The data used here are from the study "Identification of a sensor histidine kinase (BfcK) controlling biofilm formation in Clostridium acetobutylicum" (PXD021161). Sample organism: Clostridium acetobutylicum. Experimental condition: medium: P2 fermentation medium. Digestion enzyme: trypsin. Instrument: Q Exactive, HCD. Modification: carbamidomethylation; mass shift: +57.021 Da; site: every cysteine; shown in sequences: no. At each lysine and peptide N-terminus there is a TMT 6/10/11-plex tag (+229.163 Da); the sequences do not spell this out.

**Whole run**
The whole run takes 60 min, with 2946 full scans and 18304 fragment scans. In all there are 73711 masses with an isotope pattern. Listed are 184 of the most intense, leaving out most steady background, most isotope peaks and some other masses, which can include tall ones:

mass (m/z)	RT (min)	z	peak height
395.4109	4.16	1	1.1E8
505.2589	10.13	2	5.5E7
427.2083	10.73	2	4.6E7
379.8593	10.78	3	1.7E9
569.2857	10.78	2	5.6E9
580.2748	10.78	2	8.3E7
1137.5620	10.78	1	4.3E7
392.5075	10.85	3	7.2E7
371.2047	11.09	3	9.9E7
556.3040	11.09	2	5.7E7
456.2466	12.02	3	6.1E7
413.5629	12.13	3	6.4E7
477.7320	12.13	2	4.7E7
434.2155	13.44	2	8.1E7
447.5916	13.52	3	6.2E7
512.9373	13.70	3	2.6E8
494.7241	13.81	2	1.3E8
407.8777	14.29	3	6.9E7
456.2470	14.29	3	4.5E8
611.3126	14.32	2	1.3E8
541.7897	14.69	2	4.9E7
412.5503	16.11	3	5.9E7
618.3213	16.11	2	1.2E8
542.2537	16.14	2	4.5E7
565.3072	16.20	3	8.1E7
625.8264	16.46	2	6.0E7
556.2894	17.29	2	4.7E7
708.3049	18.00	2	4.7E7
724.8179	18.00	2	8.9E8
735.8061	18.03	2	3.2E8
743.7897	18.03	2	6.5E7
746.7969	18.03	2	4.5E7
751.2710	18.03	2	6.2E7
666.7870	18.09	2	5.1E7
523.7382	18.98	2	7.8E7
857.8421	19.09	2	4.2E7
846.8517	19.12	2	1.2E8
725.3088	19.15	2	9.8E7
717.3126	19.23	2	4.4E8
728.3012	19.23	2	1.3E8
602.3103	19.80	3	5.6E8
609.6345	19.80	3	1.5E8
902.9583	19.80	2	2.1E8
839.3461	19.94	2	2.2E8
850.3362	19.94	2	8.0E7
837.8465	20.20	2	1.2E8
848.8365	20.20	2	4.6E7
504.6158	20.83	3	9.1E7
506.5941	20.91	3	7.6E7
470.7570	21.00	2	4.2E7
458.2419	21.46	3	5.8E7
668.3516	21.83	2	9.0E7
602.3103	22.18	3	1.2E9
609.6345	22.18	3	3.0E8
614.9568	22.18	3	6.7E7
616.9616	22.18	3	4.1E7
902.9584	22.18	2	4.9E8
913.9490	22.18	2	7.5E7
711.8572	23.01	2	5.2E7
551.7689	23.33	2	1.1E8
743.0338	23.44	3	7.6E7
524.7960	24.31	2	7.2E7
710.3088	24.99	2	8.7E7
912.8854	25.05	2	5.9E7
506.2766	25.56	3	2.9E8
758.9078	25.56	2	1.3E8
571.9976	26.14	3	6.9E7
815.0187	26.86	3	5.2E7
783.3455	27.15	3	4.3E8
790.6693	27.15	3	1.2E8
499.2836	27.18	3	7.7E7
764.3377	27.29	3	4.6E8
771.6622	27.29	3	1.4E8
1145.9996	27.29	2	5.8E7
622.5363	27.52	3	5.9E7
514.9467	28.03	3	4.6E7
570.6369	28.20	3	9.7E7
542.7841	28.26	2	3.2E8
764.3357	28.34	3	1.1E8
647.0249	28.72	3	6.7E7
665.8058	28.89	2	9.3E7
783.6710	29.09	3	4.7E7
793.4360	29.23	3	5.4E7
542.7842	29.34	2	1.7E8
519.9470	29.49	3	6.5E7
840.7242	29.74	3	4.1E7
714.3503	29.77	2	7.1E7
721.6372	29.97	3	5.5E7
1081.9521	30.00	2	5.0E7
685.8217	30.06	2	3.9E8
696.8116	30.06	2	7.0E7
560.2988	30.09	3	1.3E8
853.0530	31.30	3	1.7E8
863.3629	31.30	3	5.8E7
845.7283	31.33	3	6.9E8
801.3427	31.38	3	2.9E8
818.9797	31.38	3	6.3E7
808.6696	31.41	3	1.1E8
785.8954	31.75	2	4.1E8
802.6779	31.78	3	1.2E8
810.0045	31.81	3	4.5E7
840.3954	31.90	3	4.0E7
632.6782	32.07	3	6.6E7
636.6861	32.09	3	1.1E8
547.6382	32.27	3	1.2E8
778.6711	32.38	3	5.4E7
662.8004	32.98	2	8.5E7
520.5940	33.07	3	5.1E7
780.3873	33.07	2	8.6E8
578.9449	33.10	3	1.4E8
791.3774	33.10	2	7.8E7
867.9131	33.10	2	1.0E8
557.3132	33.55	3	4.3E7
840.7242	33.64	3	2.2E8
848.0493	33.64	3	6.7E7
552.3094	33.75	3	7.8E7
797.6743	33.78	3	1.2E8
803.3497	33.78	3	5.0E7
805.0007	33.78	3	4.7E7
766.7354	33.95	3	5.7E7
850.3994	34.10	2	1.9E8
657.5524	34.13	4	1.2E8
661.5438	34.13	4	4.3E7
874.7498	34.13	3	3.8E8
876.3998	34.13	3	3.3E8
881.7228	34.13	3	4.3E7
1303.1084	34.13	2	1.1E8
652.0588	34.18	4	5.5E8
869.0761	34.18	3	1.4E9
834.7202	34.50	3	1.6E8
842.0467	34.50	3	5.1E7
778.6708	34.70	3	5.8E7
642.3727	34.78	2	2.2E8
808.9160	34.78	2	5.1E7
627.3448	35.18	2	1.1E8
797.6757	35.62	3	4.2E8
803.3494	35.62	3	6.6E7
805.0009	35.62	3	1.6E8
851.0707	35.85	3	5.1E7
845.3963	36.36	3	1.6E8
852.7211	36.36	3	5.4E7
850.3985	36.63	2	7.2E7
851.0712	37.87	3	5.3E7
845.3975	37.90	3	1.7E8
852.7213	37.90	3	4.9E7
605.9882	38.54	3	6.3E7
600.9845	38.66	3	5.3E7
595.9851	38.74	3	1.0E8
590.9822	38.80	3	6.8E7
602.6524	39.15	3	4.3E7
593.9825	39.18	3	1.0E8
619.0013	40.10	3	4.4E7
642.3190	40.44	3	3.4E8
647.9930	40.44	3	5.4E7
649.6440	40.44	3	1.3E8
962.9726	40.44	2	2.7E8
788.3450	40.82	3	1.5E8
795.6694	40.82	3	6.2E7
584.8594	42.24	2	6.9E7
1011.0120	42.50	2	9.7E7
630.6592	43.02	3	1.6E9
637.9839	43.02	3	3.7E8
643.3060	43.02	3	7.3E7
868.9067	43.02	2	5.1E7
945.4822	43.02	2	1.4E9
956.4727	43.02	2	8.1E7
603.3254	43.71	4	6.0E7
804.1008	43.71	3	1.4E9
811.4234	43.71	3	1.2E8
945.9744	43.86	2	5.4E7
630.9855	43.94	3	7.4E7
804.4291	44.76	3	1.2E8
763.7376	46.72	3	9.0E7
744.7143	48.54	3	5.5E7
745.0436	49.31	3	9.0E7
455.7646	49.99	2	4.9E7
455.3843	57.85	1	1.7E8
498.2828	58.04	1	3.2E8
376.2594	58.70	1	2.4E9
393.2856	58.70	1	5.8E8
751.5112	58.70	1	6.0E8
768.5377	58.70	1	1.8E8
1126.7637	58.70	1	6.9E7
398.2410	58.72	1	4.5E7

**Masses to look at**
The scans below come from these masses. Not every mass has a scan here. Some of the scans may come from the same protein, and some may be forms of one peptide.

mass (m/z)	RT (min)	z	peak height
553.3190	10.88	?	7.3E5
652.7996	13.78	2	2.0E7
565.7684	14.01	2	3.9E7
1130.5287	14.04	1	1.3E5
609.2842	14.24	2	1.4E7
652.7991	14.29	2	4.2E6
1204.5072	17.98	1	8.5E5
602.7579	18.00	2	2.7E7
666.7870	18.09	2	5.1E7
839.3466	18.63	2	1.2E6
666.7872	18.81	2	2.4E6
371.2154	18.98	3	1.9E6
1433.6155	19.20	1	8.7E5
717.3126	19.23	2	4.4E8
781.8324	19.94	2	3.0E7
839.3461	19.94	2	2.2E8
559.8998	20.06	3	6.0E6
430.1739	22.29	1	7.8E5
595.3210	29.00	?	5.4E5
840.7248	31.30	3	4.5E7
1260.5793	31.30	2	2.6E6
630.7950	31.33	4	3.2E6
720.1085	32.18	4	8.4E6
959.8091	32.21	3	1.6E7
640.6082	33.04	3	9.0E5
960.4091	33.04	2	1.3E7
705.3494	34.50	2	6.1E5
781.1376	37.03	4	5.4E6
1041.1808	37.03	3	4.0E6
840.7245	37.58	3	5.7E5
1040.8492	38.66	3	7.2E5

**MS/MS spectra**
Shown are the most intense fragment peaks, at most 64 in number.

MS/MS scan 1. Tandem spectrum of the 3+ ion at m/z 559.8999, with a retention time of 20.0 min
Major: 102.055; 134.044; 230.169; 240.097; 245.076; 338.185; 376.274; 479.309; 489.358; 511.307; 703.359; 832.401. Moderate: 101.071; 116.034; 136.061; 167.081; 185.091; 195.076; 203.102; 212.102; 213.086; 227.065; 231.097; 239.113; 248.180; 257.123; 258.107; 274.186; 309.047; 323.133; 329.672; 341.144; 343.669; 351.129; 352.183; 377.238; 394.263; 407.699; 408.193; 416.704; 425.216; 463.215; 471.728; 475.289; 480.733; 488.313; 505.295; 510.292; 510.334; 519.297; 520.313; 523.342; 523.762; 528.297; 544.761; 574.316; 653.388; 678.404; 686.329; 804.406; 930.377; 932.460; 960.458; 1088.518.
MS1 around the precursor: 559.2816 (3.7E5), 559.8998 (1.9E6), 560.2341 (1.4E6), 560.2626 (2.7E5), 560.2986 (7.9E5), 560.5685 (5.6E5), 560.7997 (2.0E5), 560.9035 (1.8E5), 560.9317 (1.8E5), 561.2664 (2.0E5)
Peptide candidates:
#1 FQS[Phospho]EEQQQTED (near certain, 99%)
Protein: Beta-casein (CSN2, P02666, Bos taurus), a common contaminant
Explained peaks:
immonium Q	101.071
immonium E	102.055
y1-H2O	116.034
y1	134.044
intact tag	230.169
y2-H2O	245.076
b1	377.238
b2	505.295
b3-H3PO4	574.316
b4-H3PO4	703.359
b5-H3PO4	832.401
b5	930.377
b6-H3PO4	960.458
b7-H3PO4	1088.518

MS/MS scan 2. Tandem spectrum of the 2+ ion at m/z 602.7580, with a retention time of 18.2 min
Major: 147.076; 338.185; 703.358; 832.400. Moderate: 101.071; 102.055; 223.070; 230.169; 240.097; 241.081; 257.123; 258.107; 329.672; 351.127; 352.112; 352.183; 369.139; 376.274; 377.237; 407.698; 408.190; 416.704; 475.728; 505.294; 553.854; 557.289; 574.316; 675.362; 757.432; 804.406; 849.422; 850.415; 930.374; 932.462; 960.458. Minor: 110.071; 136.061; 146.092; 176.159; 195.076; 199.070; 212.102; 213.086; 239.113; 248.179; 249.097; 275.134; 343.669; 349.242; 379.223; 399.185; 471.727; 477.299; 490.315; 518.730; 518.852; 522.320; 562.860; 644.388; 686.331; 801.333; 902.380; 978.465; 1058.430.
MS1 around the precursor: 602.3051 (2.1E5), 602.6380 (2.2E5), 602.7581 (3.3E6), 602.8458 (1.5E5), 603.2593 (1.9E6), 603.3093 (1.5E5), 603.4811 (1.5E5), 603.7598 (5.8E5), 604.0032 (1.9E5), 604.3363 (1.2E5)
Compared with scan 1, the neutral mass is about 473.18 Da lighter. Recurring here: that scan's b1, b2 and b5.
Peptide candidates:
#1 FQS[Phospho]EEQQ (near certain, 99%)
Protein: Beta-casein (CSN2, P02666, Bos taurus), a common contaminant
Explained peaks:
immonium Q	101.071
immonium E	102.055
y1	147.076
intact tag	230.169
y2-H2O	257.123
y2-NH3	258.107
y2	275.134
a1	349.242
b1	377.237
a2	477.299
b2	505.294
b3-H3PO4	574.316
b4-H3PO4	703.358
b4	801.333
b5-H3PO4	832.400
a5	902.380
b5	930.374
b6-H3PO4	960.458
b6	1058.430

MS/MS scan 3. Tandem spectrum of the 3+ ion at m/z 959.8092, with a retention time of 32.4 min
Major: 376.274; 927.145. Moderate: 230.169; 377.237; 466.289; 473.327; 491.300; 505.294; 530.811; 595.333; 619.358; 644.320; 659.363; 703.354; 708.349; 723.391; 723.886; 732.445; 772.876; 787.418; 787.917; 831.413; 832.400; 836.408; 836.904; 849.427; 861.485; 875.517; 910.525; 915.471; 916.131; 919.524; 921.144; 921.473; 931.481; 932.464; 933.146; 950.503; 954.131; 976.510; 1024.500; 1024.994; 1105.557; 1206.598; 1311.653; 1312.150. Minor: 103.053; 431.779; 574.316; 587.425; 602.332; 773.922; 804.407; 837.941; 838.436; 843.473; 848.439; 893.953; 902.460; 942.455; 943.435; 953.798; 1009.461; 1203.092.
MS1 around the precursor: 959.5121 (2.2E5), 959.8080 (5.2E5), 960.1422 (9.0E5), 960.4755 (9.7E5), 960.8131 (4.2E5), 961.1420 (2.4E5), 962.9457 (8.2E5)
Peptide candidates:
#1 KFQS[Phospho]EEQQQTEDELQDK (near certain, 99%)
Protein: Beta-casein (CSN2, P02666, Bos taurus), a common contaminant
Explained peaks:
intact tag	230.169
y1	376.274
b3++	431.779
b4-H3PO4++	466.289
y2	491.300
b5-H3PO4++	530.811
b1	587.425
b6-H3PO4++	595.333
y3-NH3	602.332
y3	619.358
b6++	644.320
b7-H3PO4++	659.363
b7++	708.349
b8-H3PO4++	723.391
b8-H3PO4++ 13C	723.886
y4	732.445
b9-H3PO4++	787.418
b9-H3PO4++ 13C	787.917
b9++	836.408
b9++ 13C	836.904
b10-H3PO4++	837.941
b10-H3PO4++ 13C	838.436
y5-H2O	843.473
y5	861.485
b11-H3PO4++	902.460
precursor-H3PO4+++	927.145
b11-H2O++	942.455
precursor-H2O+++	953.798
precursor-NH3+++	954.131
y6	976.510
b13-H3PO4++	1024.500
b13-H3PO4++ 13C	1024.994
y7	1105.557
y8	1206.598

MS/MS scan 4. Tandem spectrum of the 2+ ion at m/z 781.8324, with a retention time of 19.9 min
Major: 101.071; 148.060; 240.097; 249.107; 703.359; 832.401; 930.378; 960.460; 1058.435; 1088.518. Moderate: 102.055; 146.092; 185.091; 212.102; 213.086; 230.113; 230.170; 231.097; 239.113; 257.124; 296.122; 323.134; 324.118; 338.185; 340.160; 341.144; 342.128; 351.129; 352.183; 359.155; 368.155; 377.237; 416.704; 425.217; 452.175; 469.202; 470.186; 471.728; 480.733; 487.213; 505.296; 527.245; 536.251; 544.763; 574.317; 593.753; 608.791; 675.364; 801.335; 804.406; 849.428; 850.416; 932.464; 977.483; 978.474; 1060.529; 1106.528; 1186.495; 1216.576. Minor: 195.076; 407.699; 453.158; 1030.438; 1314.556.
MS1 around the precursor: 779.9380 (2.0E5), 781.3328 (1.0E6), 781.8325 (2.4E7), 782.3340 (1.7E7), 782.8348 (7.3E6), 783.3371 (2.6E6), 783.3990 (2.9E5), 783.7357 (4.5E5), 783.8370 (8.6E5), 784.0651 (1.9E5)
Against scan 1, the neutral mass is about 115.03 Da lighter. Shared peaks include scan 1's b1, b2 and b5.
Peptide candidates:
#1 FQS[Phospho]EEQQQTE (near certain, 99%)
Protein: Beta-casein (CSN2, P02666, Bos taurus), a common contaminant
Explained peaks:
immonium Q	101.071
immonium E	102.055
y1	148.060
internal QT-H2O	212.102
internal QT	230.113
intact tag	230.170
y2-H2O	231.097
y2	249.107
internal QQ	257.124
y3-H2O	359.155
b1	377.237
y4-H2O	487.213
b2	505.296
b3-H3PO4	574.317
b4-H3PO4	703.359
b4	801.335
b5-H3PO4	832.401
b5	930.378
b6-H3PO4	960.460
a6	1030.438
b6	1058.435
b7-H3PO4	1088.518
b7	1186.495
b8-H3PO4	1216.576
b8	1314.556

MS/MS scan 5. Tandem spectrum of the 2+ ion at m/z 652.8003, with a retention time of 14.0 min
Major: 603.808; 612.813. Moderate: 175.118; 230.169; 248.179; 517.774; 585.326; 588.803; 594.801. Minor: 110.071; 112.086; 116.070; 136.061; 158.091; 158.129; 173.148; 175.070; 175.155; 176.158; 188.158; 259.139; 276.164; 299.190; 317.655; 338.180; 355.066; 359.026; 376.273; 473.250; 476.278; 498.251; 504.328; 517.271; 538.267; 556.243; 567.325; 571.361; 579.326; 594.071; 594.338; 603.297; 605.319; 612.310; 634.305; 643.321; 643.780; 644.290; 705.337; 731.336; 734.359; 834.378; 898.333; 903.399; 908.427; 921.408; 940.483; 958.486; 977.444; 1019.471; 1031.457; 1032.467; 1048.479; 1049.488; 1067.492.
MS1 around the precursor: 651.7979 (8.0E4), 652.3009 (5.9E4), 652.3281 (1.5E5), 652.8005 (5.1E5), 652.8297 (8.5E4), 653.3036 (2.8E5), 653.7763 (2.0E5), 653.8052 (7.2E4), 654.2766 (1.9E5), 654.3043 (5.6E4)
Peptide candidates:
#1 S[Phospho]SSEESITR (very likely, 90%)
Protein: Beta-casein (CSN2, P02666, Bos taurus), a common contaminant
Explained peaks:
immonium R-NH3	112.086
y1-NH3	158.091
y1	175.118
intact tag	230.169
y2-NH3	259.139
y2	276.164
b3-H3PO4	473.250
y4	476.278
precursor-H3PO4++	603.808
y5	605.319
b5-H3PO4	731.336
y6	734.359
b6-H2O	898.333
y8	908.427

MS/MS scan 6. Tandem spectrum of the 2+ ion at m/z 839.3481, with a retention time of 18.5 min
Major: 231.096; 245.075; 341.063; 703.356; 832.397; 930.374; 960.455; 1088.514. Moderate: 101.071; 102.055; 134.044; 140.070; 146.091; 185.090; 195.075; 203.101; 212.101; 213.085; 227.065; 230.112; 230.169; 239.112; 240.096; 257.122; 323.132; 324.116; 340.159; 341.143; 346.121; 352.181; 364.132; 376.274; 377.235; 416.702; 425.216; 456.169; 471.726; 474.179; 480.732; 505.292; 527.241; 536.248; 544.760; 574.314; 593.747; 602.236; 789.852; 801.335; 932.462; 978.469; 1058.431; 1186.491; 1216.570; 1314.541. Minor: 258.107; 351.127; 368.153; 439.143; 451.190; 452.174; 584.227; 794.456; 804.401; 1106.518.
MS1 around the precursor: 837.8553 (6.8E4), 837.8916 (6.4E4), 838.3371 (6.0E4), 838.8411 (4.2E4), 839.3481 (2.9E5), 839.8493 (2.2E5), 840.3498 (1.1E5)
The same neutral mass as scan 1, at another charge. Shared peaks include that scan's b1, b2, b5 and y1.
Peptide candidates:
#1 FQS[Phospho]EEQQQTED (near certain, 99%)
Protein: Beta-casein (CSN2, P02666, Bos taurus), a common contaminant
Explained peaks:
immonium Q	101.071
immonium E	102.055
y1	134.044
internal TE-CO	203.101
internal QT-H2O	212.101
internal TE-H2O	213.085
internal QT	230.112
intact tag	230.169
internal TE	231.096
internal EQ-H2O	240.096
y2-H2O	245.075
internal QQ	257.122
internal EQ	258.107
y3-H2O	346.121
y3	364.132
b1	377.235
y4-H2O	474.179
b2	505.292
b3-H3PO4	574.314
y5-H2O	602.236
b4-H3PO4	703.356
b4	801.335
b5-H3PO4	832.397
b5	930.374
b6-H3PO4	960.455
b6	1058.431
b7-H3PO4	1088.514
b7	1186.491
b8-H3PO4	1216.570
b8	1314.541

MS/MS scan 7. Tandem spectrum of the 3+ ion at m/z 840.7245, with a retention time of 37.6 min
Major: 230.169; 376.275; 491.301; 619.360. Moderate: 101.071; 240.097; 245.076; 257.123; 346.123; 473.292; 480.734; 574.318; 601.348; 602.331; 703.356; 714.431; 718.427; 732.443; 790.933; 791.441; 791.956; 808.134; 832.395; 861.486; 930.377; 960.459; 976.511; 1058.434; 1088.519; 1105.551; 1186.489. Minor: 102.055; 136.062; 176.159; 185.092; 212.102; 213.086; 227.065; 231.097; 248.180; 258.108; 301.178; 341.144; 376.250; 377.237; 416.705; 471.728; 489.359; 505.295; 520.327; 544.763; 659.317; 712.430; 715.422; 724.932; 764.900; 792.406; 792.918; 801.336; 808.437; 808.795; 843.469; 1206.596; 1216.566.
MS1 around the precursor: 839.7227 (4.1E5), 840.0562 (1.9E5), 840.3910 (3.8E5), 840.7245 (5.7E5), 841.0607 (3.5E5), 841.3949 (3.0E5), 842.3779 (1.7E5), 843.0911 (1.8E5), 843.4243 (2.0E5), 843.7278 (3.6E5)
Against scan 3, this peptide measures about 357.25 Da lighter. Recurring here: that scan's y1, y2, y3, y4, y5, y6, y7 and y8.
Peptide candidates:
#1 FQS[Phospho]EEQQQTEDELQDK (near certain, 99%)
Protein: Beta-casein (CSN2, P02666, Bos taurus), a common contaminant
Explained peaks:
immonium Q	101.071
immonium E	102.055
internal TE-H2O	213.086
internal ED-H2O	227.065
intact tag	230.169
internal TE	231.097
internal EQ-H2O	240.097
internal ED	245.076
internal QQ	257.123
internal EQ	258.108
y3-H2O++	301.178
internal TED	346.123
y1	376.275
b1	377.237
y2-H2O	473.292
y2	491.301
b2	505.295
y7-NH3++	544.763
b3-H3PO4	574.318
y3-H2O	601.348
y3-NH3	602.331
y3	619.360
y9-NH3++	659.317
b4-H3PO4	703.356
y4-H2O	714.431
y4-NH3	715.422
y4	732.443
b4	801.336
b5-H3PO4	832.395
y5-H2O	843.469
y5	861.486
b5	930.377
b6-H3PO4	960.459
y6	976.511
b6	1058.434
b7-H3PO4	1088.519
y7	1105.551
b7	1186.489
y8	1206.596
b8-H3PO4	1216.566

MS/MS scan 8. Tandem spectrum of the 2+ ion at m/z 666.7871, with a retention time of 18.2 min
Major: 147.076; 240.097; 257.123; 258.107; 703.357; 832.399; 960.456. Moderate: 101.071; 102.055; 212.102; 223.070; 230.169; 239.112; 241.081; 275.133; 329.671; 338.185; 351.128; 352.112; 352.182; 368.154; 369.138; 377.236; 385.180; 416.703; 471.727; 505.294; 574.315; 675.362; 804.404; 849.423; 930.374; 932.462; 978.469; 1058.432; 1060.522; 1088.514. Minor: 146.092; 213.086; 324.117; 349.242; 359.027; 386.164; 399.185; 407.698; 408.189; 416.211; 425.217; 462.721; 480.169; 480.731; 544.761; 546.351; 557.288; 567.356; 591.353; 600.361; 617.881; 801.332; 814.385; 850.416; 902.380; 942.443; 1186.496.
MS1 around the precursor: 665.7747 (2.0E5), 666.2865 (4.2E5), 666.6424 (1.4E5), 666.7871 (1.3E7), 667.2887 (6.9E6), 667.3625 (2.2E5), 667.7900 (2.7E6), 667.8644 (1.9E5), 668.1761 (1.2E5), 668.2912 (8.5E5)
Compared with scan 2, the neutral mass is about 128.06 Da heavier. Shared peaks include scan 2's b1, b2, b4, b5, b6, y1 and y2.
Peptide candidates:
#1 FQS[Phospho]EEQQQ (near certain, 99%)
Protein: Beta-casein (CSN2, P02666, Bos taurus), a common contaminant
Explained peaks:
immonium Q	101.071
immonium E	102.055
y1	147.076
intact tag	230.169
y2-H2O	257.123
y2-NH3	258.107
y2	275.133
a1	349.242
b1	377.236
y3-H2O	385.180
y3-NH3	386.164
b2	505.294
b3-H3PO4	574.315
b4-H3PO4	703.357
b4	801.332
b5-H3PO4	832.399
a5	902.380
b5	930.374
b6-H3PO4	960.456
b6	1058.432
b7-H3PO4	1088.514
b7	1186.496

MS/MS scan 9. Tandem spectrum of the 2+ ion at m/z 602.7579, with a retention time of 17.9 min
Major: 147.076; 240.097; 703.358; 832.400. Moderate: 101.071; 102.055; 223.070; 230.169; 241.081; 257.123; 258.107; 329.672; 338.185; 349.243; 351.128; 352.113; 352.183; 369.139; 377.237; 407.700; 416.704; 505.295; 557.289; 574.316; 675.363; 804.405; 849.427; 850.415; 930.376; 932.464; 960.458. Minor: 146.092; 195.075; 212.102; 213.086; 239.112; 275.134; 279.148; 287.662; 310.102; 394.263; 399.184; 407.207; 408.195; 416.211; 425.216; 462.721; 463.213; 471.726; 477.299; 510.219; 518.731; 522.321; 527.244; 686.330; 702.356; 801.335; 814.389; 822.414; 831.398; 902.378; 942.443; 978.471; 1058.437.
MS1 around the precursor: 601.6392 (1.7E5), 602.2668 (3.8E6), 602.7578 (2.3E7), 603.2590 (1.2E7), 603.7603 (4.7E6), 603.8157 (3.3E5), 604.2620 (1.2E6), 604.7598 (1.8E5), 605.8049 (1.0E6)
The same precursor as scan 2 and at about the same time. Recurring here: that scan's b1, b2, b4, b5, b6, y1 and y2.
Peptide candidates:
#1 FQS[Phospho]EEQQ (near certain, 99%)
Protein: Beta-casein (CSN2, P02666, Bos taurus), a common contaminant
Explained peaks:
immonium Q	101.071
immonium E	102.055
y1	147.076
intact tag	230.169
y2-H2O	257.123
y2-NH3	258.107
y2	275.134
a1	349.243
b1	377.237
a2	477.299
b2	505.295
b3-H3PO4	574.316
b4-H3PO4	703.358
b4	801.335
b5-H3PO4	832.400
a5	902.378
b5	930.376
b6-H3PO4	960.458
b6	1058.437

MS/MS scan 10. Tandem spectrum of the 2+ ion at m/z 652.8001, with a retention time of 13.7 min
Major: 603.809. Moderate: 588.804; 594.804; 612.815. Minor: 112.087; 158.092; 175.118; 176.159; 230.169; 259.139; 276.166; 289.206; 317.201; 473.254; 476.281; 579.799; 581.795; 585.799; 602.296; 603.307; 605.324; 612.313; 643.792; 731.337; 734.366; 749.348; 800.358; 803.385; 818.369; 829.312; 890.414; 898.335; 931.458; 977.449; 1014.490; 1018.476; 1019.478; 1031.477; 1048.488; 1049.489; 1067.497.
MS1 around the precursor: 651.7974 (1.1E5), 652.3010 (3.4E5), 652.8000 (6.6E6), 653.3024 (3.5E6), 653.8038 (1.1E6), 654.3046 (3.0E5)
The same precursor as scan 5 and at about the same time. A modification may sit on another residue here, which would move the fragments between the two sites. Recurring here: scan 5's y1, y2, y4, y5 and y6.
Peptide candidates:
#1 SSS[Phospho]EESITR (likely, 75%)
#2 SS[Phospho]SEESITR (long shot, 25%)
These differ only in where the modification sits.
Protein: Beta-casein (CSN2, P02666, Bos taurus), a common contaminant
Explained peaks (top candidate):
immonium R-NH3	112.087
y1-NH3	158.092
y1	175.118
intact tag	230.169
y2-NH3	259.139
y2	276.166
a1	289.206
b1	317.201
b3-H3PO4	473.254
y4	476.281
b4-H3PO4	602.296
precursor-H3PO4++	603.809
y5	605.324
precursor-H2O++	643.792
b5-H3PO4	731.337
y6	734.366
y7-H3PO4	803.385
b6-H3PO4	818.369
b5	829.312
y8-H3PO4	890.414
b6-H2O	898.335
b7-H3PO4	931.458

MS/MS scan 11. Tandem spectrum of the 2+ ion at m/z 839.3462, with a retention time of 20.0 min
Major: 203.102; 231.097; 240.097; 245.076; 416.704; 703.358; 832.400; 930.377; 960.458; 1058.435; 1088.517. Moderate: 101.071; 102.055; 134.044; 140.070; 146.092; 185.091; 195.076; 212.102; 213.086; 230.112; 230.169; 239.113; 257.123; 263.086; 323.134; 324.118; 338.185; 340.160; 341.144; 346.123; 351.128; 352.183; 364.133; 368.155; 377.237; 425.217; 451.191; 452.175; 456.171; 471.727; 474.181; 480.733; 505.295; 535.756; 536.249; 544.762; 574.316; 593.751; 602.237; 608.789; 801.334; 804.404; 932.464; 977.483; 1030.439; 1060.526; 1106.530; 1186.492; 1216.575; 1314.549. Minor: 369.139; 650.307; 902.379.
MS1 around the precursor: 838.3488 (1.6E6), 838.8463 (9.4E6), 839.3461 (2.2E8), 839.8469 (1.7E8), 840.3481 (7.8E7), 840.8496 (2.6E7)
The same neutral mass as scan 1, at another charge and at about the same time. The peaks in common include that scan's b1, b2, b5 and y1.
Peptide candidates:
#1 FQS[Phospho]EEQQQTED (near certain, 99%)
Protein: Beta-casein (CSN2, P02666, Bos taurus), a common contaminant
Explained peaks:
immonium Q	101.071
immonium E	102.055
y1	134.044
internal TE-CO	203.102
internal QT-H2O	212.102
internal TE-H2O	213.086
internal QT	230.112
intact tag	230.169
internal TE	231.097
y2-H2O	245.076
internal QQ	257.123
y2	263.086
y3-H2O	346.123
y3	364.133
b1	377.237
y4-H2O	474.181
b2	505.295
b3-H3PO4	574.316
y5-H2O	602.237
b4-H3PO4	703.358
b4	801.334
b5-H3PO4	832.400
a5	902.379
b5	930.377
b6-H3PO4	960.458
a6	1030.439
b6	1058.435
b7-H3PO4	1088.517
b7	1186.492
b8-H3PO4	1216.575
b8	1314.549

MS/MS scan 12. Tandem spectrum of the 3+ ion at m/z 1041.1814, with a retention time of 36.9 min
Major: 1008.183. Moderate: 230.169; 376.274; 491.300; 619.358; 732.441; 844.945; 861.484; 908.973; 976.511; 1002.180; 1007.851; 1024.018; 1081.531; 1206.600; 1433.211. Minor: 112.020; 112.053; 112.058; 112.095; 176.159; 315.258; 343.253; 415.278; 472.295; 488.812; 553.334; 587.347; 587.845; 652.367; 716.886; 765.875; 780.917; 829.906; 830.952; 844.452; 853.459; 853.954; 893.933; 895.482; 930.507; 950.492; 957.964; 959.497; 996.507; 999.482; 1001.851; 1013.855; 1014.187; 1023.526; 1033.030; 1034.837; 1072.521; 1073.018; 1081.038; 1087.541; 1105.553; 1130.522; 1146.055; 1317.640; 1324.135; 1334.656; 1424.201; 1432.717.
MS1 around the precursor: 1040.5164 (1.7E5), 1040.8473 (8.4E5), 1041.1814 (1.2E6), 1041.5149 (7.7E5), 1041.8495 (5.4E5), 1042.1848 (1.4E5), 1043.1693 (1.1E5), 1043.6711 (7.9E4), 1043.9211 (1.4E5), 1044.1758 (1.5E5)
Peptide candidates:
#1 IEKFQ[Deamidated]S[Phospho]EEQQQTEDELQDK with an M+1 precursor (very likely, 90%)
Protein: Beta-casein (CSN2, P02666, Bos taurus), a common contaminant
Explained peaks:
intact tag	230.169
a1	315.258
b1	343.253
y1	376.274
b3++	415.278
b2	472.295
b4++	488.812
y2	491.300
b5++	553.334
b6-H3PO4++	587.845
y3	619.358
b7-H3PO4++	652.367
b8-H3PO4++	716.886
y4	732.441
b8++	765.875
b9-H3PO4++	780.917
b9++	829.906
y5-NH3	844.452
b10-H3PO4++	844.945
y5	861.484
b10++	893.933
b11-H3PO4++	908.973
b11++	957.964
y6	976.511
b12-H2O++	999.482
precursor-H3PO4+++	1008.183
b13-H3PO4++	1024.018
precursor-H2O+++	1034.837
b14-H3PO4++	1081.531
y7-H2O	1087.541
y7	1105.553
b14++	1130.522
b15-H3PO4++	1146.055
y8	1206.600
y9-NH3	1317.640
b18-H3PO4++	1324.135
y9	1334.656

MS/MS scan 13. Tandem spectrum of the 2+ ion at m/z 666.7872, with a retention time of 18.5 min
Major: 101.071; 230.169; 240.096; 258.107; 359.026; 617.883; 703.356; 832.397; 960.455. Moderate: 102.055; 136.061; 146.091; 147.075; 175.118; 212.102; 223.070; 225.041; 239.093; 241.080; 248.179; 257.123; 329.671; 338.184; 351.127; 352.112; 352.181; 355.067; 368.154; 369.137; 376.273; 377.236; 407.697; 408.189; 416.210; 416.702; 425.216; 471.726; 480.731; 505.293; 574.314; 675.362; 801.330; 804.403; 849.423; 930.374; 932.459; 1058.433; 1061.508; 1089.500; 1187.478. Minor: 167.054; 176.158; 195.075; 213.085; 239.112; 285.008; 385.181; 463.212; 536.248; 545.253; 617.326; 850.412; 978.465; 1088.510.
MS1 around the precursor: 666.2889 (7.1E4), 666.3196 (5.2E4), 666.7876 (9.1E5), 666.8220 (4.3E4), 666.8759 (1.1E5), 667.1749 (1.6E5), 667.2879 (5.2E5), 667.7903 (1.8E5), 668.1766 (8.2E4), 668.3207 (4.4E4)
The same precursor as scan 8 and at about the same time. The peaks in common include that scan's b1, b2, b4, b5, b6 and y1.
Peptide candidates:
#1 FQS[Phospho]EEQQQ (near certain, 99%)
Protein: Beta-casein (CSN2, P02666, Bos taurus), a common contaminant
Explained peaks:
immonium Q	101.071
immonium E	102.055
y1	147.075
intact tag	230.169
y2-H2O	257.123
y2-NH3	258.107
b1	377.236
y3-H2O	385.181
b2	505.293
b3-H3PO4	574.314
b4-H3PO4	703.356
b4	801.330
b5-H3PO4	832.397
b5	930.374
b6-H3PO4	960.455
b6	1058.433
b7-H3PO4	1088.510

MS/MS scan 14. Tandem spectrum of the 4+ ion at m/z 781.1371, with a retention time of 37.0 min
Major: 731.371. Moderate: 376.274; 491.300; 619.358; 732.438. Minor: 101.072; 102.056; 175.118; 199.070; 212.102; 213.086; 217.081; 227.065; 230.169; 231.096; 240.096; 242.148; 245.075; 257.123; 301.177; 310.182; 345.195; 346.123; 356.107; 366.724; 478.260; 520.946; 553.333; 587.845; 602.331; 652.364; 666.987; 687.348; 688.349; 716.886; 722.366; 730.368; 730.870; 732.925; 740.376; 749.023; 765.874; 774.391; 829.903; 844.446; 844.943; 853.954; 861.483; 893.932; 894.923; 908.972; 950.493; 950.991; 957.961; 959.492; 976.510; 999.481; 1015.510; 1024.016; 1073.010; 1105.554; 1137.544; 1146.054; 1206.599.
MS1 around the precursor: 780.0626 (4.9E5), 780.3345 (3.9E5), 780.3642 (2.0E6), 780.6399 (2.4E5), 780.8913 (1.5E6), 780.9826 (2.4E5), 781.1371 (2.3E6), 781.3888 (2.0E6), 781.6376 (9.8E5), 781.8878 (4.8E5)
Peptide candidates:
#1 IEKFQ[Deamidated]S[Phospho]EEQQQTEDELQDK with an M+1 precursor (very likely, 90%)
Protein: Beta-casein (CSN2, P02666, Bos taurus), a common contaminant
Explained peaks:
immonium Q	101.072
immonium E	102.056
internal TE-H2O	213.086
internal ED-CO	217.081
internal ED-H2O	227.065
intact tag	230.169
internal TE	231.096
internal LQ	242.148
internal ED	245.075
internal QQ	257.123
y3-H2O++	301.177
y3++	310.182
internal TED	346.123
y4++	366.724
y1	376.274
y2	491.300
b5++	553.333
b6-H3PO4++	587.845
y3-NH3	602.331
y3	619.358
b7-H3PO4++	652.364
b8-H3PO4++	716.886
y4	732.438
b8++	765.874
b9++	829.903
b10-H3PO4++	844.943
y5	861.483
b10++	893.932
b11-H3PO4++	908.972
b11++	957.961
y6-NH3	959.492
y6	976.510
b12-H2O++	999.481
b13-H3PO4++	1024.016
b13++	1073.010
y7	1105.554
b15-H3PO4++	1146.054
y8	1206.599

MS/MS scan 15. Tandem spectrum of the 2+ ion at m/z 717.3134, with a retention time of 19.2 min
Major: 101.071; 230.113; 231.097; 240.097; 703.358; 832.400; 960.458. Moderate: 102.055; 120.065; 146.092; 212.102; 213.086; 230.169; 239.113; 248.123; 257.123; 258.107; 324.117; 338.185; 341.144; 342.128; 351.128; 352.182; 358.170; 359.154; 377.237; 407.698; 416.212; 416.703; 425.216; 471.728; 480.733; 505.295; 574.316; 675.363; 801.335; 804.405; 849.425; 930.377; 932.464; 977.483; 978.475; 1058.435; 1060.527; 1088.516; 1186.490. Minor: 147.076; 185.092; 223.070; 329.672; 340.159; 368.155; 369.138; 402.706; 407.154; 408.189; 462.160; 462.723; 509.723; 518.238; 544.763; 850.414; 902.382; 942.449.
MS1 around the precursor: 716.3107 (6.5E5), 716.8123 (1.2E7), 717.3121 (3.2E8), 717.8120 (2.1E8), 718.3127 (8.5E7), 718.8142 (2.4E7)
Against scan 13, the neutral mass is about 101.05 Da heavier. Recurring here: that scan's b1, b2, b4, b5 and b6. Shifted by that mass: that scan's y1 to 248.123 (y2 here).
Peptide candidates:
#1 FQS[Phospho]EEQQQT (near certain, 99%)
Protein: Beta-casein (CSN2, P02666, Bos taurus), a common contaminant
Explained peaks:
immonium Q	101.071
y1-H2O	102.055
y1	120.065
y2-H2O	230.113
intact tag	230.169
y2-NH3	231.097
internal EQ-H2O	240.097
y2	248.123
internal QQ	257.123
internal EQ	258.107
y3-H2O	358.170
y3-NH3	359.154
b1	377.237
b2	505.295
b3-H3PO4	574.316
b4-H3PO4	703.358
b4	801.335
b5-H3PO4	832.400
a5	902.382
b5	930.377
b6-H3PO4	960.458
b6	1058.435
b7-H3PO4	1088.516
b7	1186.490

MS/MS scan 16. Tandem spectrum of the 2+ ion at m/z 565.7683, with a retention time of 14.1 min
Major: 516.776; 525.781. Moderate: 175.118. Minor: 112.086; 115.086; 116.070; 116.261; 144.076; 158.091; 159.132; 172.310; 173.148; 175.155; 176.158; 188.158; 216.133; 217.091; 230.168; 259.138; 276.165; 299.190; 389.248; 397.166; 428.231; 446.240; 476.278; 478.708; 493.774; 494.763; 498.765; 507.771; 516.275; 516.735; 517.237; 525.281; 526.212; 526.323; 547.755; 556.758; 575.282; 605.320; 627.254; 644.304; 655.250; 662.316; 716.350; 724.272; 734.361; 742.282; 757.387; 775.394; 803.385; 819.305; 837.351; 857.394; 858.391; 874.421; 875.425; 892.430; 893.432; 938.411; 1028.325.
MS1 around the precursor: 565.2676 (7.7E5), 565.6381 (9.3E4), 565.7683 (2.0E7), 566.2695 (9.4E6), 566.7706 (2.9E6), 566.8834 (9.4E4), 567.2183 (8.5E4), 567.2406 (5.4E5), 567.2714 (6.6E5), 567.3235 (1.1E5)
Relative to scan 5, this peptide measures about 174.06 Da lighter. The peaks in common include scan 5's y1, y2, y4, y5 and y6.
Peptide candidates:
#1 S[Phospho]EESITR (near certain, 99%)
Protein: Beta-casein (CSN2, P02666, Bos taurus), a common contaminant
Explained peaks:
immonium R-NH3	112.086
y1-NH3	158.091
y1	175.118
intact tag	230.168
y2-NH3	259.138
y2	276.165
y3	389.248
b1	397.166
b2-H3PO4	428.231
y4	476.278
precursor-H3PO4++	516.776
b2	526.212
precursor-H2O++	556.758
y5	605.320
a3	627.254
b4-H3PO4	644.304
b3	655.250
y6-H2O	716.350
b4-H2O	724.272
y6	734.361
b4	742.282
b5-H3PO4	757.387
b5-H2O	837.351

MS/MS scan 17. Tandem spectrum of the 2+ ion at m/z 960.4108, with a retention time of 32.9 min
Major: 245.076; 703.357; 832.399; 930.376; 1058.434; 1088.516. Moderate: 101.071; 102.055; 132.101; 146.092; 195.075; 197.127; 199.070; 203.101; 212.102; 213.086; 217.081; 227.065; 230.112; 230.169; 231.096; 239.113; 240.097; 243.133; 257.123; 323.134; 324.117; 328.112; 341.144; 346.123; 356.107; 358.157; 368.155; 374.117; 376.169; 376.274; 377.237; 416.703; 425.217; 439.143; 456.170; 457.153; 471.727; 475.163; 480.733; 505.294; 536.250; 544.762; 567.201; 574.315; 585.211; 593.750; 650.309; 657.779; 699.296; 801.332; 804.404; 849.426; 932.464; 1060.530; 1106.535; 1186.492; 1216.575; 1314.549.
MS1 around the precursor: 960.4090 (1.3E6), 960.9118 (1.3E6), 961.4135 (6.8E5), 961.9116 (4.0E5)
Relative to scan 6, this peptide measures about 242.13 Da heavier. Recurring here: that scan's b1, b2, b4, b5, b6, b7 and b8. Moved by the same mass: scan 6's y1 to 376.169 (y3 here).
Peptide candidates:
#1 FQS[Phospho]EEQQQTEDEL (near certain, 99%)
Protein: Beta-casein (CSN2, P02666, Bos taurus), a common contaminant
Explained peaks:
immonium Q	101.071
immonium E	102.055
y1	132.101
internal TE-CO	203.101
internal QT-H2O	212.102
internal TE-H2O	213.086
internal ED-CO	217.081
internal ED-H2O	227.065
internal QT	230.112
intact tag	230.169
internal TE	231.096
y2-H2O	243.133
internal ED	245.076
internal QQ	257.123
internal TED-H2O	328.112
internal TED	346.123
internal EDE-H2O	356.107
y3-H2O	358.157
internal EDE	374.117
y3	376.169
b1	377.237
internal TEDE	475.163
b2	505.294
b3-H3PO4	574.315
b4-H3PO4	703.357
b4	801.332
b5-H3PO4	832.399
b5	930.376
b6	1058.434
b7-H3PO4	1088.516
b7	1186.492
b8-H3PO4	1216.575
b8	1314.549

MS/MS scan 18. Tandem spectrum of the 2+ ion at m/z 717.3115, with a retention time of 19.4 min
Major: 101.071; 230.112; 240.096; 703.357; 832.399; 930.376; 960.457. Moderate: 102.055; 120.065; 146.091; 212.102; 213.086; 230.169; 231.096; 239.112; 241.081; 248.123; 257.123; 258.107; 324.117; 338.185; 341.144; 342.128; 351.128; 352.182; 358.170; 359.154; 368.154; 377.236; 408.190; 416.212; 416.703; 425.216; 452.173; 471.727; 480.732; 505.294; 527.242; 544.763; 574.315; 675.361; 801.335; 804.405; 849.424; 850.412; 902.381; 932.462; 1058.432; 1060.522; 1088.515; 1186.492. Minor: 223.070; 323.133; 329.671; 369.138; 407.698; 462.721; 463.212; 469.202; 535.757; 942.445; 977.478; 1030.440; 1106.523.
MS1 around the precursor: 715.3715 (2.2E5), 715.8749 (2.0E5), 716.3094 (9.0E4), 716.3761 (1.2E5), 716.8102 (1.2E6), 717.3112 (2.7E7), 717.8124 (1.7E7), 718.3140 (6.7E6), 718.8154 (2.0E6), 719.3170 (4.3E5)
The same precursor as scan 15 and at about the same time. The peaks in common include scan 15's b1, b2, b4, b5, b6, b7, y1 and y2.
Peptide candidates:
#1 FQS[Phospho]EEQQQT (near certain, 99%)
Protein: Beta-casein (CSN2, P02666, Bos taurus), a common contaminant
Explained peaks:
immonium Q	101.071
y1-H2O	102.055
y1	120.065
y2-H2O	230.112
intact tag	230.169
y2-NH3	231.096
internal EQ-H2O	240.096
y2	248.123
internal QQ	257.123
internal EQ	258.107
y3-H2O	358.170
y3-NH3	359.154
b1	377.236
b2	505.294
b3-H3PO4	574.315
b4-H3PO4	703.357
b4	801.335
b5-H3PO4	832.399
a5	902.381
b5	930.376
b6-H3PO4	960.457
a6	1030.440
b6	1058.432
b7-H3PO4	1088.515
b7	1186.492

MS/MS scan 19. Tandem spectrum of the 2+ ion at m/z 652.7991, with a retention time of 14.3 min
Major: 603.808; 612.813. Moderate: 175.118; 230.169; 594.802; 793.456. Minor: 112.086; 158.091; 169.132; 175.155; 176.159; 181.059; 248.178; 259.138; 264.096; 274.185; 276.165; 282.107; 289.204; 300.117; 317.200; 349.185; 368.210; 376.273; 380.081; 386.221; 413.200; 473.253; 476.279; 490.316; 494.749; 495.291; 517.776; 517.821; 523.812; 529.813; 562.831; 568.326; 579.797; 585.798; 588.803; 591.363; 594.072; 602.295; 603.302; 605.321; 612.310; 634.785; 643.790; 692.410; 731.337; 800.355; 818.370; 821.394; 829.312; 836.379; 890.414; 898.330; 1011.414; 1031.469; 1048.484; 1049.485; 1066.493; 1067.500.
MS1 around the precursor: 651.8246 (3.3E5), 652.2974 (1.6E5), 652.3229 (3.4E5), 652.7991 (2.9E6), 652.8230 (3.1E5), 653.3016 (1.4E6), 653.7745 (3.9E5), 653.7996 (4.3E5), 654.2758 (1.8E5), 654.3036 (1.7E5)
The same precursor as scan 5 and at about the same time. A modification may sit on another residue here, which would move the fragments between the two sites. Recurring here: that scan's y1, y2, y4 and y5.
Peptide candidates:
#1 SS[Phospho]SEESITR (near certain, 98%)
Protein: Beta-casein (CSN2, P02666, Bos taurus), a common contaminant
Explained peaks:
immonium R-NH3	112.086
y1-NH3	158.091
y1	175.118
intact tag	230.169
y2-NH3	259.138
y2	276.165
a1	289.204
b1	317.200
b2-H3PO4	386.221
b3-H3PO4	473.253
y4	476.279
b4-H3PO4	602.295
precursor-H3PO4++	603.808
y5	605.321
precursor-H2O++	643.790
b5-H3PO4	731.337
b6-H3PO4	818.370
y7	821.394
b5	829.312
y8-H3PO4	890.414
b6-H2O	898.330
b7-H2O	1011.414

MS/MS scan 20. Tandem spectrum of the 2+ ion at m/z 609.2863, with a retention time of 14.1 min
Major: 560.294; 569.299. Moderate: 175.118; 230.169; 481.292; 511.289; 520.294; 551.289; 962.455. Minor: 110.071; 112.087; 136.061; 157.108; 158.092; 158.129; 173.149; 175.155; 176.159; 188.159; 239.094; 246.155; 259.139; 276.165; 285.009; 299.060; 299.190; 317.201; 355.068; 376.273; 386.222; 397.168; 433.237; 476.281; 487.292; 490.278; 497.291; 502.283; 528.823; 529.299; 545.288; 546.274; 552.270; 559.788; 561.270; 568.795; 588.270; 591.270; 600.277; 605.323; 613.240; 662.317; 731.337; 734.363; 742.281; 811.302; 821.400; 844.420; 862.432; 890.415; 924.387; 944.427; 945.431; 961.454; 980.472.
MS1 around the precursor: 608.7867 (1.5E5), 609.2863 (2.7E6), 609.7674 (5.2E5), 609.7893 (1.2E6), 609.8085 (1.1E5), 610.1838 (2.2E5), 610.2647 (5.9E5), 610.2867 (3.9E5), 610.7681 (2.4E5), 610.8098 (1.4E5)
Compared with scan 19, the neutral mass is about 87.03 Da lighter. Shared peaks include scan 19's y1, y2, y4, y5 and y7. Shifted by that mass: scan 19's b5 to 742.281 (b4 here).
Peptide candidates:
#1 S[Phospho]SEESITR (very likely, 95%)
Protein: Beta-casein (CSN2, P02666, Bos taurus), a common contaminant
Explained peaks:
immonium R-NH3	112.087
y1-H2O	157.108
y1-NH3	158.092
y1	175.118
intact tag	230.169
y2-NH3	259.139
y2	276.165
b2-H3PO4	386.222
b1	397.168
y4	476.281
precursor-H3PO4++	560.294
precursor-H2O++	600.277
y5	605.323
b3	613.240
b5-H3PO4	731.337
y6	734.363
b4	742.281
b5-H2O	811.302
y7	821.400
b6-H3PO4	844.420
b6-H2O	924.387

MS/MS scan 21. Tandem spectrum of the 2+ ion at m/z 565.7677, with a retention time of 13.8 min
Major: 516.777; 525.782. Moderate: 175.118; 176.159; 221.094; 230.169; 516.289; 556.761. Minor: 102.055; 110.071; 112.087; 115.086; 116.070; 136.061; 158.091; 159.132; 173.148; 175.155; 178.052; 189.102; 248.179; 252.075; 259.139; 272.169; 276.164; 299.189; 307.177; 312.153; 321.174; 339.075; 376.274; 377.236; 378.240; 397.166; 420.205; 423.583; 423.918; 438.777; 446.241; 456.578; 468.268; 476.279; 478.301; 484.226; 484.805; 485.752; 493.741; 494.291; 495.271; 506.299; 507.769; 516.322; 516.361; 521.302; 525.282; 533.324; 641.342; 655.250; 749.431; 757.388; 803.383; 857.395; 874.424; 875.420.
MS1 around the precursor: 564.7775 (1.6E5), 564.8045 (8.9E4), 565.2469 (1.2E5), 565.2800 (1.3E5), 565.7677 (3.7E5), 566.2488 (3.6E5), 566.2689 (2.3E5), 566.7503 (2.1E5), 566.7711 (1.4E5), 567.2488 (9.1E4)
Peptide candidates:
#1 S[Phospho]EESITR (toss-up, 40%)
Protein: Beta-casein (CSN2, P02666, Bos taurus), a common contaminant, if the peptide is right
Explained peaks:
immonium E	102.055
immonium R-NH3	112.087
y1-NH3	158.091
y1	175.118
intact tag	230.169
y2-NH3	259.139
y2	276.164
b1	397.166
y4	476.279
precursor-H3PO4++	516.777
precursor-H2O++	556.761
b3	655.250
b5-H3PO4	757.388

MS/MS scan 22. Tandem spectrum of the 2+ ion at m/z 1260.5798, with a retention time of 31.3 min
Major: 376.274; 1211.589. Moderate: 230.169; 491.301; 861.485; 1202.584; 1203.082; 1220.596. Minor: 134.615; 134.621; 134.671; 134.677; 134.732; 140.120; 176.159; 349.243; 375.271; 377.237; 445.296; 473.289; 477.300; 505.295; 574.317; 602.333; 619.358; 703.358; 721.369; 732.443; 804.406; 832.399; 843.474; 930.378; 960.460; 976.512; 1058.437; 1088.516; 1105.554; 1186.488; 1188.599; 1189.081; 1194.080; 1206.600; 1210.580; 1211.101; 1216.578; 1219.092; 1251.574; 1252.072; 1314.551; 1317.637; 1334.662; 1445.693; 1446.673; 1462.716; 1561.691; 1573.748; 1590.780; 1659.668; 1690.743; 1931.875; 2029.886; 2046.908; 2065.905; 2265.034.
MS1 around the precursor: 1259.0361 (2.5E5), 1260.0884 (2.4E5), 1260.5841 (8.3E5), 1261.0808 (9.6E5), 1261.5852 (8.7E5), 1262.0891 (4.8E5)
The same neutral mass as scan 7, in a different charge state, but 6 min earlier. Recurring here: that scan's y1, y2, y3, y4, y5, y6, y7 and y8.
Peptide candidates:
#1 FQS[Phospho]EEQQQTEDELQDK (near certain, 99%)
Protein: Beta-casein (CSN2, P02666, Bos taurus), a common contaminant
Explained peaks:
intact tag	230.169
a1	349.243
y1	376.274
b1	377.237
y2-H2O	473.289
a2	477.300
y2	491.301
b2	505.295
b3-H3PO4	574.317
y3-NH3	602.333
y3	619.358
b4-H3PO4	703.358
y4	732.443
b5-H3PO4	832.399
y5-H2O	843.474
y5	861.485
b5	930.378
b6-H3PO4	960.460
y6	976.512
b6	1058.437
b7-H3PO4	1088.516
y7	1105.554
b7	1186.488
y8-H2O	1188.599
y8	1206.600
precursor-H3PO4++	1211.589
b8-H3PO4	1216.578
precursor-H2O++	1251.574
precursor-NH3++	1252.072
b8	1314.551
y9	1334.662
y10-NH3	1445.693
b10-H3PO4	1446.673
y10	1462.716
b11-H3PO4	1561.691
y11-NH3	1573.748
y11	1590.780
b11	1659.668
b12-H3PO4	1690.743
b14-H3PO4	1931.875
b15-H3PO4	2046.908

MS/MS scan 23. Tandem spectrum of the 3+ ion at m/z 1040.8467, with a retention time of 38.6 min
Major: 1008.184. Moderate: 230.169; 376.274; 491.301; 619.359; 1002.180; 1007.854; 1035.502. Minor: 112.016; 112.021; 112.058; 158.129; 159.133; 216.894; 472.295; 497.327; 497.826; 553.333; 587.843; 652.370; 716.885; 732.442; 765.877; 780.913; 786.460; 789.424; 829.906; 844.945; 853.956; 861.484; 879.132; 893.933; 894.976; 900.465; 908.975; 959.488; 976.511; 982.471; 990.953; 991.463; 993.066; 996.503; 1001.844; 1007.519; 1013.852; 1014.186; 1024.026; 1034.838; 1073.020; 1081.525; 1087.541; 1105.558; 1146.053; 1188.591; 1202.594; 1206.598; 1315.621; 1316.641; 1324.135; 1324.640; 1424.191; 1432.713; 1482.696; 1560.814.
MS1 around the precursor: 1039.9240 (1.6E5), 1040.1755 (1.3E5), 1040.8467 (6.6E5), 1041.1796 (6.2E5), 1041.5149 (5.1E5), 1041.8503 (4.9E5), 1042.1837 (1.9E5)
Compared with scan 3, this peptide measures about 243.11 Da heavier. The peaks in common include that scan's y1, y2, y3, y4, y5, y6, y7 and y8. Shifted by that mass, divided by the ion's charge: that scan's b3++ to 553.333 (b5++ here), b6++ to 765.877 (b8++ here), b7++ to 829.906 (b9++ here).
Peptide candidates:
#1 IEKFQ[Deamidated]S[Phospho]EEQQQTEDELQDK (very likely, 90%)
Protein: Beta-casein (CSN2, P02666, Bos taurus), a common contaminant
Explained peaks:
intact tag	230.169
y1	376.274
b2	472.295
y2	491.301
b5++	553.333
b6-H3PO4++	587.843
y3	619.359
b7-H3PO4++	652.370
b8-H3PO4++	716.885
y4	732.442
b8++	765.877
b9-H3PO4++	780.913
b9++	829.906
b10-H3PO4++	844.945
y5	861.484
b10++	893.933
b11-H3PO4++	908.975
y6-NH3	959.488
y6	976.511
precursor-H3PO4+++	1008.184
b13-H3PO4++	1024.026
precursor-H2O+++	1034.838
b14-H3PO4++	1081.525
y7-H2O	1087.541
y7	1105.558
b15-H3PO4++	1146.053
y8-H2O	1188.591
b16-H3PO4++	1202.594
y8	1206.598
b17++	1315.621
y9-H2O	1316.641
b18-H3PO4++	1324.135
b18-H3PO4++ 13C	1324.640
b9-H3PO4	1560.814

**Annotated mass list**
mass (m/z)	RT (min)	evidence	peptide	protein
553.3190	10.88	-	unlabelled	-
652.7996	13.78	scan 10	SSS[Phospho]EESITR (site uncertain)	CSN2 of Bos taurus, a contaminant
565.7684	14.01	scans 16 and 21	S[Phospho]EESITR	CSN2 of Bos taurus, a contaminant
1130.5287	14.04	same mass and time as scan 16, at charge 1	S[Phospho]EESITR	CSN2 of Bos taurus, a contaminant
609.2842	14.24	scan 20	S[Phospho]SEESITR	CSN2 of Bos taurus, a contaminant
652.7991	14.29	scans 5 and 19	SS[Phospho]SEESITR	CSN2 of Bos taurus, a contaminant
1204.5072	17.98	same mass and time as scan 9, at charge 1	FQS[Phospho]EEQQ	CSN2 of Bos taurus, a contaminant
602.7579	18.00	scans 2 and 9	FQS[Phospho]EEQQ	CSN2 of Bos taurus, a contaminant
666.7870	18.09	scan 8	FQS[Phospho]EEQQQ	CSN2 of Bos taurus, a contaminant
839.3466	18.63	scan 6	FQS[Phospho]EEQQQTED	CSN2 of Bos taurus, a contaminant
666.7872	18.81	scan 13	FQS[Phospho]EEQQQ	CSN2 of Bos taurus, a contaminant
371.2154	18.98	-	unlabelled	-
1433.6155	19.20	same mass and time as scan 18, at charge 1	FQS[Phospho]EEQQQT	CSN2 of Bos taurus, a contaminant
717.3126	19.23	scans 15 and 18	FQS[Phospho]EEQQQT	CSN2 of Bos taurus, a contaminant
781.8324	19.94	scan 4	FQS[Phospho]EEQQQTE	CSN2 of Bos taurus, a contaminant
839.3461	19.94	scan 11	FQS[Phospho]EEQQQTED	CSN2 of Bos taurus, a contaminant
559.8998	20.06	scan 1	FQS[Phospho]EEQQQTED	CSN2 of Bos taurus, a contaminant
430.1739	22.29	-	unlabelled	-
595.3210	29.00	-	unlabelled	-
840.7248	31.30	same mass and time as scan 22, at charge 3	FQS[Phospho]EEQQQTEDELQDK	CSN2 of Bos taurus, a contaminant
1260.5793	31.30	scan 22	FQS[Phospho]EEQQQTEDELQDK	CSN2 of Bos taurus, a contaminant
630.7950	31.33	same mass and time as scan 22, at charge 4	FQS[Phospho]EEQQQTEDELQDK	CSN2 of Bos taurus, a contaminant
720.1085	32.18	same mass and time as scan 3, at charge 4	KFQS[Phospho]EEQQQTEDELQDK	CSN2 of Bos taurus, a contaminant
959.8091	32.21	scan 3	KFQS[Phospho]EEQQQTEDELQDK	CSN2 of Bos taurus, a contaminant
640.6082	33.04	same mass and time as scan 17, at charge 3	FQS[Phospho]EEQQQTEDEL	CSN2 of Bos taurus, a contaminant
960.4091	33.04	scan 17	FQS[Phospho]EEQQQTEDEL	CSN2 of Bos taurus, a contaminant
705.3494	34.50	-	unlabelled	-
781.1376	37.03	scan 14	IEKFQ[Deamidated]S[Phospho]EEQQQTEDELQDK with an M+1 precursor	CSN2 of Bos taurus, a contaminant
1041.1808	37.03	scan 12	IEKFQ[Deamidated]S[Phospho]EEQQQTEDELQDK with an M+1 precursor	CSN2 of Bos taurus, a contaminant
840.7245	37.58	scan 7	FQS[Phospho]EEQQQTEDELQDK	CSN2 of Bos taurus, a contaminant
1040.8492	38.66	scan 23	IEKFQ[Deamidated]S[Phospho]EEQQQTEDELQDK	CSN2 of Bos taurus, a contaminant

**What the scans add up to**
- Scans 1, 2, 3, 4, 5, 6, 7, 8, 9, 10, 11, 12, 13, 14, 15, 16, 17, 18, 19, 20, 22 and 23: 12 peptides of Beta-casein (CSN2, P02666, Bos taurus), a common contaminant. These scans cover residues 32-40 and 45-63 of its 224 residues. Scan 21 may belong here too.